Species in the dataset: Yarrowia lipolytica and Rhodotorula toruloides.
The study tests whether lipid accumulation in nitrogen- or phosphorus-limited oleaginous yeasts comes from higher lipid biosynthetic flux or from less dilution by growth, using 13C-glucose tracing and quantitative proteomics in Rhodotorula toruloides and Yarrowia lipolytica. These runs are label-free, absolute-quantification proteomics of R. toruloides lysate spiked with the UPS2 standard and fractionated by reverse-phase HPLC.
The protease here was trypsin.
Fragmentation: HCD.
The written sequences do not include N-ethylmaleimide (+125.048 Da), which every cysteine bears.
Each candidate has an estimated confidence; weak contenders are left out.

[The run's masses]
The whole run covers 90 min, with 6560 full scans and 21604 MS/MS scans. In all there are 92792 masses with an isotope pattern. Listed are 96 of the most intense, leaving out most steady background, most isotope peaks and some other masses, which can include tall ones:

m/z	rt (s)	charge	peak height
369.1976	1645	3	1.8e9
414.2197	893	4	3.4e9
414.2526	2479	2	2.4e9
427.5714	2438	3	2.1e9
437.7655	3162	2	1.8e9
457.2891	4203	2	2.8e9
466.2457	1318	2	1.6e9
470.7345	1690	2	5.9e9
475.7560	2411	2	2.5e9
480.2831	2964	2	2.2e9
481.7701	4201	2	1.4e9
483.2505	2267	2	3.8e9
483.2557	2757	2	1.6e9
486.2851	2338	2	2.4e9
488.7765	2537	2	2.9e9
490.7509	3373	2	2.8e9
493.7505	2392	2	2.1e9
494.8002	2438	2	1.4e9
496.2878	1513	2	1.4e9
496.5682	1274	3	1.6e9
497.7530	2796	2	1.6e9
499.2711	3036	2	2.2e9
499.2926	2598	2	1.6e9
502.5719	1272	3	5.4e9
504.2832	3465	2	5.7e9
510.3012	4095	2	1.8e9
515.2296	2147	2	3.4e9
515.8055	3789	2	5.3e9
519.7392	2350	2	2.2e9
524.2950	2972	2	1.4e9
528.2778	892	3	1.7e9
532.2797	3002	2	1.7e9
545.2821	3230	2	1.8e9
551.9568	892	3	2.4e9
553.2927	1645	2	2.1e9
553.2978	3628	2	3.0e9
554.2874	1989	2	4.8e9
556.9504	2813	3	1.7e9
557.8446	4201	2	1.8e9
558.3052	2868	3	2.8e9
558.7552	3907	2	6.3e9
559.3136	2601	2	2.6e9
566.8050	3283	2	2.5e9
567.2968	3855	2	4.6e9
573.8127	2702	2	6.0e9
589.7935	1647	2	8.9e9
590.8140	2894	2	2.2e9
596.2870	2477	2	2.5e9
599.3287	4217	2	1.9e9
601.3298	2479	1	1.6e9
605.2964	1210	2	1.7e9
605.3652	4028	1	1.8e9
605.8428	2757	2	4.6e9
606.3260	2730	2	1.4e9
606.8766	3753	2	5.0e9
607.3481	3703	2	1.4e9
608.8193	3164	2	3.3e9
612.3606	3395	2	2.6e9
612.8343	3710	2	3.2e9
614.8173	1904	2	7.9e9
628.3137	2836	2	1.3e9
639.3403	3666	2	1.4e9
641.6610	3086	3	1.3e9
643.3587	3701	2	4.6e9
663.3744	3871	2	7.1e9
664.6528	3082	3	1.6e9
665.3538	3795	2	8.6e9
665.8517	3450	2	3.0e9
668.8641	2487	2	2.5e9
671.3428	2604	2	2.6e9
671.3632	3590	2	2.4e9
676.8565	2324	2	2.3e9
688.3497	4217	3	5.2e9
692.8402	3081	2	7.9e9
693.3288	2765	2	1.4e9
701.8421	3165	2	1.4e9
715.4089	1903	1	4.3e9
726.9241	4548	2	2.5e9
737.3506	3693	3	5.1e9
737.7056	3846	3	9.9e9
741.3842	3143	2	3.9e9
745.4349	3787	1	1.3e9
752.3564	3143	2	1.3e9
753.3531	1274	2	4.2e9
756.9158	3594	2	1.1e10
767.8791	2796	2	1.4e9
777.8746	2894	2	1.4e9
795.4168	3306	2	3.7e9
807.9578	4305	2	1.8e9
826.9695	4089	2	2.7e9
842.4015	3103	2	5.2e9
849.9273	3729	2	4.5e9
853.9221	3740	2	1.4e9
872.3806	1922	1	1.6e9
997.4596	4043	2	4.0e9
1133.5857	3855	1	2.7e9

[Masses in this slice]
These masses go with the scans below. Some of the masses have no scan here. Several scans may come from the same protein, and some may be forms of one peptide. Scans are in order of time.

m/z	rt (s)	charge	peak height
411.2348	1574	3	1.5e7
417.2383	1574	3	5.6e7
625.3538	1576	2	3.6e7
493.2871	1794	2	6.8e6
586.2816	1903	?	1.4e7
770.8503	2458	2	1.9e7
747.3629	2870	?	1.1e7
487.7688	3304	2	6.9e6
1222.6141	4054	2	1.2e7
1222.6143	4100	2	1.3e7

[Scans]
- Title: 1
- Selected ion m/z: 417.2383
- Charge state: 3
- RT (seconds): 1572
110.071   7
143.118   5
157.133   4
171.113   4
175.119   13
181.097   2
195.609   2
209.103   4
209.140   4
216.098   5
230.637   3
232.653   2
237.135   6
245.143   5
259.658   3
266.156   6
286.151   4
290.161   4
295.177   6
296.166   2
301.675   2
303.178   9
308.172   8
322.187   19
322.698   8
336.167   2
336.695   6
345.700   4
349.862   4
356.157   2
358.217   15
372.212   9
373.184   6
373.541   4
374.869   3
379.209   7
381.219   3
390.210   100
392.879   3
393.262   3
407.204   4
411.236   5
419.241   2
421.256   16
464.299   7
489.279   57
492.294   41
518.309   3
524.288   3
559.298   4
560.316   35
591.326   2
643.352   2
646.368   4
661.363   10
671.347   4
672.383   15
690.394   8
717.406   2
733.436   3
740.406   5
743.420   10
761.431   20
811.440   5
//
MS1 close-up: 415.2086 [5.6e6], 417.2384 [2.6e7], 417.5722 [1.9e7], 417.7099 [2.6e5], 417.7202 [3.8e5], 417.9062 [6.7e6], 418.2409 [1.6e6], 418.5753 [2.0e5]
Shortlist: {"LAHVAPTAVSQR": "99%"}
Source protein: Armadillo-type fold (FGENESH: predicted gene_6.8, A0A0K3CFC4)
Matched peaks: y3 = 390.210, y4 = 489.279, b5 = 492.294, y5 = 560.316, b8 = 761.431, b3 = 322.187, b4 = 421.256, b7-H2O = 672.383, y1 = 175.119, y6 = 661.363, b8-H2O = 743.420, y2 = 303.178, b8-H2O^2+ = 372.212, internal AHV = 308.172, b7 = 690.394, internal AHVA = 379.209, H immonium = 110.071, a5 = 464.299, b7-H2O^2+ = 336.695, y3-NH3 = 373.184, b6^2+ = 295.177, internal HV = 237.135, y8-H2O = 811.440, internal VA-CO = 143.118, precursor-H2O^3+ = 411.236, internal SQ = 216.098, y4^2+ = 245.143, y7-H2O = 740.406, y2-NH3 = 286.151, internal HV-CO = 209.140, b7^2+ = 345.700, internal AH = 209.103, internal VA = 171.113, a2 = 157.133, a4 = 393.262, b8^2+ = 381.219, a8 = 733.436, y10-H2O^2+ = 524.288, y6-H2O = 643.352, y3^2+ = 195.609

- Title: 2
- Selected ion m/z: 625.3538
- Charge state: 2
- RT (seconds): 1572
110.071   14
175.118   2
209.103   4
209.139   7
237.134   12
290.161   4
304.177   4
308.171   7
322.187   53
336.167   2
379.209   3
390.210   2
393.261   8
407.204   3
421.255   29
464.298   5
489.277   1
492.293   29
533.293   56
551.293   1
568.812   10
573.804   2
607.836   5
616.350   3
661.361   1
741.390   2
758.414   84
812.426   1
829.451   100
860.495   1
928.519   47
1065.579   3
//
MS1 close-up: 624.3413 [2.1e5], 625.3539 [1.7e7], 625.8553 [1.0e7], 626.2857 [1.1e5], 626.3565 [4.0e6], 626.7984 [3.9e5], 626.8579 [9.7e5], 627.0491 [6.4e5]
The same neutral mass as scan 1, in a different charge state and at about the same time. Shared peaks include scan 1's b3, b4, b5, y1, y3, y4 and y6.
Shortlist: {"LAHVAPTAVSQR": "99%"}
Source protein: Armadillo-type fold (FGENESH: predicted gene_6.8, A0A0K3CFC4)
Matched peaks: y8 = 829.451, y7 = 758.414, y10^2+ = 533.293, b3 = 322.187, y9 = 928.519, b4 = 421.255, b5 = 492.293, H immonium = 110.071, internal HV = 237.134, y11^2+ = 568.812, a4 = 393.261, internal HV-CO = 209.139, internal AHV = 308.171, a5 = 464.298, b3-H2O = 304.177, internal AH = 209.103, internal AHVA = 379.209, precursor-H2O^2+ = 616.350, y10 = 1065.579, y3 = 390.210, y1 = 175.118, y7-NH3 = 741.390, b9 = 860.495, y6 = 661.361, y8-NH3 = 812.426, y4 = 489.277

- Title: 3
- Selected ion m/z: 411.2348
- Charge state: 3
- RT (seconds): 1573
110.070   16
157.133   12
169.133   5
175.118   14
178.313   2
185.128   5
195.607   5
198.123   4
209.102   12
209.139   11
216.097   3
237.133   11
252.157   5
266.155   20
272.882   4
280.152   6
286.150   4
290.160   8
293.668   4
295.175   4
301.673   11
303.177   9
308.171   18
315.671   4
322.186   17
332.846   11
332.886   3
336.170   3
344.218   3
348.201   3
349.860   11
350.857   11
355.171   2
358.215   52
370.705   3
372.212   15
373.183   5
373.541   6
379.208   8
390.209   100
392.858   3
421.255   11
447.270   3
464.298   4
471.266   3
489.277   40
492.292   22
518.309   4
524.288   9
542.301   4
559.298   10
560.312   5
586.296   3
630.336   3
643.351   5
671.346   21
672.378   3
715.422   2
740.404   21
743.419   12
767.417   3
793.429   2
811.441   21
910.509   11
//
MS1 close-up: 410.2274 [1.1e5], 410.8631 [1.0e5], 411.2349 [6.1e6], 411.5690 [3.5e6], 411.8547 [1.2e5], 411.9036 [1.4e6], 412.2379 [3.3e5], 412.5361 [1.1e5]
Relative to scan 2, this peptide measures about 18.01 Da lighter. The peaks in common include scan 2's b3, b4, b5, y1, y3 and y4. Moved by the same mass, divided by the ion's charge: that scan's y6 to 643.351, y7 to 740.404, y8 to 811.441, y9 to 910.509, y10^2+ to 524.288.
Shortlist: {"LAHVAPT(-h2o)AVSQR": "90%"}
Source protein: Armadillo-type fold (FGENESH: predicted gene_6.8, A0A0K3CFC4)
Matched peaks: y3 = 390.209, y4 = 489.277, b5 = 492.292, y8 = 811.441, y7 = 740.404, internal AHV = 308.171, b3 = 322.186, H immonium = 110.070, b8^2+ = 372.212, y1 = 175.118, b8 = 743.419, internal AH = 209.102, a2 = 157.133, y9 = 910.509, internal HV = 237.133, internal HV-CO = 209.139, b4 = 421.255, y10^3+ = 349.860, y10^2+ = 524.288, y2 = 303.177, internal AHVA = 379.208, y11^3+ = 373.541, y6 = 643.351, y3-NH3 = 373.183, y3^2+ = 195.607, y5 = 560.312, b2 = 185.128, y5-H2O = 542.301, b6^2+ = 295.175, a5 = 464.298, y2-NH3 = 286.150, internal SQ = 216.097, y4-H2O = 471.266, y7^2+ = 370.705, b7 = 672.378, y8-H2O = 793.429, a8 = 715.422

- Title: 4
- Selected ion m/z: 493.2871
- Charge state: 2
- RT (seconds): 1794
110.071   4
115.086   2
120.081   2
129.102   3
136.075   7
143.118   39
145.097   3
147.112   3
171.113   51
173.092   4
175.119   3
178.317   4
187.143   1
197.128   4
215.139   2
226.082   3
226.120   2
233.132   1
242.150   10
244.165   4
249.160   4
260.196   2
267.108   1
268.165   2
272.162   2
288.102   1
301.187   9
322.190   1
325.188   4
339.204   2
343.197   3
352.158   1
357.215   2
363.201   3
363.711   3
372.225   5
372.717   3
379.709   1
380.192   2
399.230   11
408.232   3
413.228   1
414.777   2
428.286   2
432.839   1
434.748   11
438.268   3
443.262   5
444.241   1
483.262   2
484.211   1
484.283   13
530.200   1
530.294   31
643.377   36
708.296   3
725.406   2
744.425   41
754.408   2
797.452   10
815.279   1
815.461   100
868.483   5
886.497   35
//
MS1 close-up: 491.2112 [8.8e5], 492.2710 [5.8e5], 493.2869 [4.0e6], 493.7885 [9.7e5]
Shortlist: {"VAATLSAAGPK": "99%"}
Source protein: BY PROTMAP: gi|647395273|emb|CDR36563.1| RHTO0S02e03840g1_1 [Rhodosporidium toruloides] (FGENESH: predicted gene_8.389, A0A0K3CI80)
Matched peaks: y9 = 815.461, b2 = 171.113, y8 = 744.425, a2 = 143.118, y7 = 643.377, y10 = 886.497, y6 = 530.294, precursor-H2O^2+ = 484.283, y10-H2O^2+ = 434.748, y9-H2O^2+ = 399.230, b3 = 242.150, y9-H2O = 797.452, y3 = 301.187, y5 = 443.262, y4 = 372.225, y10-H2O = 868.483, internal AT = 173.092, internal TL-H2O = 197.128, y2 = 244.165, b4-H2O = 325.188, y8-H2O^2+ = 363.711, y8^2+ = 372.717, y9^2+ = 408.232, b4 = 343.197, internal AT-CO = 145.097, y1 = 147.112, y1-H2O = 129.102, b5-H2O = 438.268, internal TL = 215.139, internal AATL = 357.215, internal AGP = 226.120, internal LSA = 272.162, y7^2+ = 322.190, internal TL-CO = 187.143

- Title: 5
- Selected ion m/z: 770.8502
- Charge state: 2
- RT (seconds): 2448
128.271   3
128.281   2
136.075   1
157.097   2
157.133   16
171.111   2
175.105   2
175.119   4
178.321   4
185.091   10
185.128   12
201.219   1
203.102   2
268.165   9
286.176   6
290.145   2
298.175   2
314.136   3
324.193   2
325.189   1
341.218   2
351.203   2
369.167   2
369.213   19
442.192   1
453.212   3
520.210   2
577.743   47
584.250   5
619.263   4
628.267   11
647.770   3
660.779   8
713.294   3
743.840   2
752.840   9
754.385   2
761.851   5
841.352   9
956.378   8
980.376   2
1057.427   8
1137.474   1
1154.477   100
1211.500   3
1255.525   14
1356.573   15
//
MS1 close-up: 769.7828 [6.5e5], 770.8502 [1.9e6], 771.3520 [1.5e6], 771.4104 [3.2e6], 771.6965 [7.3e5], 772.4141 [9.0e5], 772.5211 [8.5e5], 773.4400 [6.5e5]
Shortlist: {"ALTTPTDQEMYDR": "99%"}
Source protein: BY PROTMAP: gi|472581858|gb|EMS19573.1| cytochrome b mrna processing protein, CBP4 [Rhodosporidium toruloides NP11] gi|647402597|emb|CDR48830.1| RHTO0S20e02300g1_1 [Rhodosporidium toruloides] (FGENESH: predicted gene_15.98, A0A0K3CUK6)
Matched peaks: y9 = 1154.477, y9^2+ = 577.743, b4-H2O = 369.213, a2 = 157.133, y11 = 1356.573, y10 = 1255.525, b2 = 185.128, y10^2+ = 628.267, internal TT-H2O = 185.091, y6 = 841.352, b3-H2O = 268.165, y8 = 1057.427, y7 = 956.378, b3 = 286.176, precursor-H2O^2+ = 761.851, y4 = 584.250, y10-H2O^2+ = 619.263, y1 = 175.119, y3 = 453.212, y5 = 713.294, internal PTD = 314.136, internal TT = 203.102, y2 = 290.145, y8-H2O^2+ = 520.210, internal PTDQ = 442.192, Y immonium = 136.075

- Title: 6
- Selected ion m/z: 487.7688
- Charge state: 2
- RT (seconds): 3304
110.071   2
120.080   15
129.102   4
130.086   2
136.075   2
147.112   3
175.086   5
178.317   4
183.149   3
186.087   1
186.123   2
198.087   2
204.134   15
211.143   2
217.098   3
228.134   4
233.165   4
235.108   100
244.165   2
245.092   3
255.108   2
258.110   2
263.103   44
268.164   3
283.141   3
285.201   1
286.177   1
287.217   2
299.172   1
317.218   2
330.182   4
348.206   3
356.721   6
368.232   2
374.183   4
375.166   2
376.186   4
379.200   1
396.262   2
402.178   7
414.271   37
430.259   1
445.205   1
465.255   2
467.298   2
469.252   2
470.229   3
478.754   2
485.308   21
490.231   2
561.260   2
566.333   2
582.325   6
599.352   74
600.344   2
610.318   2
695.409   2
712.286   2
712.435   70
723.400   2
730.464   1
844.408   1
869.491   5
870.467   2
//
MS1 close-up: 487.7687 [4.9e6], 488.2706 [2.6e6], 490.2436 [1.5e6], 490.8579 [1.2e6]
Shortlist: {"DFINAPIGK": "99%"}
Source protein: hydroxyacid-oxoacid transhydrogenase (Rt10032_c07g3046, A0A511KF75)
Matched peaks: a2 = 235.108, y6 = 599.352, y7 = 712.435, b2 = 263.103, y4 = 414.271, y5 = 485.308, y2 = 204.134, F immonium = 120.080, y6-NH3 = 582.325, y7^2+ = 356.721, b3 = 376.186, y1-H2O = 129.102, internal IN = 228.134, internal PI-CO = 183.149, internal NAP = 283.141, b2-H2O = 245.092, y7-NH3^2+ = 348.206, y1 = 147.112, internal PIG = 268.164, y2-H2O = 186.123, y4-H2O = 396.262, y7-NH3 = 695.409, internal PI = 211.143, b4 = 490.231, y3 = 317.218, y1-NH3 = 130.086, internal NA = 186.087, internal INA = 299.172, y8^2+ = 430.259

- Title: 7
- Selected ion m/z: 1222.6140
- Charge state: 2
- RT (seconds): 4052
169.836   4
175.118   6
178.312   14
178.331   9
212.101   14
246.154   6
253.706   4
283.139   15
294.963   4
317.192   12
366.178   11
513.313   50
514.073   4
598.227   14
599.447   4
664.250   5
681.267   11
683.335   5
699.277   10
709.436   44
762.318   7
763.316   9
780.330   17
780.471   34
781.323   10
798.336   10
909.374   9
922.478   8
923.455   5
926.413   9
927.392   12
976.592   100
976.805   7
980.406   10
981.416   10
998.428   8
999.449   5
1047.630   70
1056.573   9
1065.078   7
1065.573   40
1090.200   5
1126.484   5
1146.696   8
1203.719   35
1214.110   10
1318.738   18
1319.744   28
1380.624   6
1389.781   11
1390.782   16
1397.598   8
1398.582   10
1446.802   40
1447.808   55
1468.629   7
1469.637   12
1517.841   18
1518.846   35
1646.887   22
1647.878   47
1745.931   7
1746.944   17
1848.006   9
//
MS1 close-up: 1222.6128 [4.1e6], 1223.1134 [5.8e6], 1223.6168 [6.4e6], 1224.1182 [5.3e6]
Shortlist: {"SCPNATVEAGADGVAPVAPVPVAAR": "99%"}
Source protein: BY PROTMAP: gi|647395273|emb|CDR36563.1| RHTO0S02e03840g1_1 [Rhodosporidium toruloides] (FGENESH: predicted gene_8.389, A0A0K3CI80)
Matched peaks: y10 = 976.592, y11 = 1047.630, y16 isotope = 1447.808, y5 = 513.313, y7 = 709.436, y16 = 1446.802, y13 = 1203.719, y8 = 780.471, y14 isotope = 1319.744, y18 = 1646.887, y14 = 1318.738, y17 = 1517.841, b7-H2O = 780.330, y15 isotope = 1390.782, internal PNA = 283.139, b5 = 598.227, internal PN = 212.101, b15 isotope = 1469.637, b8 = 927.392, y3 = 317.192, y15 = 1389.781, b6-H2O = 681.267, b9-H2O isotope = 981.416, b6 = 699.277, b9-H2O = 980.406, precursor-NH3^2+ = 1214.110, b7 = 798.336, b7-NH3 = 781.323, b8-H2O = 909.374, y12 = 1146.696, b9 = 998.428, b14 = 1397.598, y23^2+ = 1065.078, y19 = 1745.931, b15 = 1468.629, y1 = 175.118, y2 = 246.154, b11 = 1126.484

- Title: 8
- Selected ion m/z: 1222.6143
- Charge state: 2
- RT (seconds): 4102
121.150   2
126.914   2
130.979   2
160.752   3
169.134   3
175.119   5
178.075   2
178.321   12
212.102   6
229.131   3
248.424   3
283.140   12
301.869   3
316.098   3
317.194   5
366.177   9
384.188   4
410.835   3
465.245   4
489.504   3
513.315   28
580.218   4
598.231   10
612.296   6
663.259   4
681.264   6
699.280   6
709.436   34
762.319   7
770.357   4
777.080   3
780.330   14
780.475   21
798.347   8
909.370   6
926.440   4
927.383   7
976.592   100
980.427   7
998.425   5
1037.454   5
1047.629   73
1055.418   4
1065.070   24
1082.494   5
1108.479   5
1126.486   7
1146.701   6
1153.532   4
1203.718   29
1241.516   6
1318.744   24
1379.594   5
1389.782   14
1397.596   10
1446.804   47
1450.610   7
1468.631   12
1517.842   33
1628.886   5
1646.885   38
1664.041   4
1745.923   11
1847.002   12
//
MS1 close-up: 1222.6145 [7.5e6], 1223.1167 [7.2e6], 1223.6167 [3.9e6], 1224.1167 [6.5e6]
The same precursor as scan 7. Recurring here: that scan's y12, y13, y14, y15, y16, y17, y18 and y23^2+.
Shortlist: {"SCPNATVEAGADGVAPVAPVPVAAR": "99%"}
Source protein: BY PROTMAP: gi|647395273|emb|CDR36563.1| RHTO0S02e03840g1_1 [Rhodosporidium toruloides] (FGENESH: predicted gene_8.389, A0A0K3CI80)
Matched peaks: y10 = 976.592, y11 = 1047.629, y16 = 1446.804, y18 = 1646.885, y7 = 709.436, y17 = 1517.842, y13 = 1203.718, y5 = 513.315, y23^2+ = 1065.070, y14 = 1318.744, y8 = 780.475, y15 = 1389.782, b7-H2O = 780.330, y20 = 1847.002, b15 = 1468.631, internal PNA = 283.140, b5 = 598.231, b14 = 1397.596, b7 = 798.347, b9-H2O = 980.427, b11 = 1126.486, b8 = 927.383, b15-H2O = 1450.610, internal PN = 212.102, internal PNATVE = 612.296, b8-H2O = 909.370, b12 = 1241.516, b6 = 699.280, y12 = 1146.701, b6-H2O = 681.264, y1 = 175.119, y3 = 317.194, b11-H2O = 1108.479, b14-H2O = 1379.594, y18-H2O = 1628.886, b9 = 998.425, internal PNAT = 384.188, b5-H2O = 580.218, b2 = 316.098, y2-NH3 = 229.131

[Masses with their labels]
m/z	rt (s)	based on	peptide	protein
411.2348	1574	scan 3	LAHVAPT(-h2o)AVSQR	Armadillo-type fold (A0A0K3CFC4)
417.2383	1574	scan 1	LAHVAPTAVSQR	Armadillo-type fold (A0A0K3CFC4)
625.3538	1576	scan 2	LAHVAPTAVSQR	Armadillo-type fold (A0A0K3CFC4)
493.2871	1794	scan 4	VAATLSAAGPK	BY PROTMAP: gi|647395273|emb|CDR36563.1| RHTO0S02e03840g1_1 [Rhodosporidium toruloides] (A0A0K3CI80)
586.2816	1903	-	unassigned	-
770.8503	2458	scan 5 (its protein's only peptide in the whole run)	ALTTPTDQEMYDR	BY PROTMAP: gi|472581858|gb|EMS19573.1| cytochrome b mrna processing protein, CBP4 [Rhodosporidium toruloides NP11] gi|647402597|emb|CDR48830.1| RHTO0S20e02300g1_1 [Rhodosporidium toruloides] (A0A0K3CUK6) (rests on one peptide)
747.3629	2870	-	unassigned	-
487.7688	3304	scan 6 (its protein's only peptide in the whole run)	DFINAPIGK	hydroxyacid-oxoacid transhydrogenase (A0A511KF75) (rests on one peptide)
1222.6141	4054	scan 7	SCPNATVEAGADGVAPVAPVPVAAR	BY PROTMAP: gi|647395273|emb|CDR36563.1| RHTO0S02e03840g1_1 [Rhodosporidium toruloides] (A0A0K3CI80)
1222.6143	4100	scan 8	SCPNATVEAGADGVAPVAPVPVAAR	BY PROTMAP: gi|647395273|emb|CDR36563.1| RHTO0S02e03840g1_1 [Rhodosporidium toruloides] (A0A0K3CI80)

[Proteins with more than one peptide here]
- Scans 4, 7 and 8: 2 peptides of BY PROTMAP: gi|647395273|emb|CDR36563.1| RHTO0S02e03840g1_1 [Rhodosporidium toruloides] (FGENESH: predicted gene_8.389, A0A0K3CI80). These scans cover residues 76-86 and 99-123 of its 214 residues.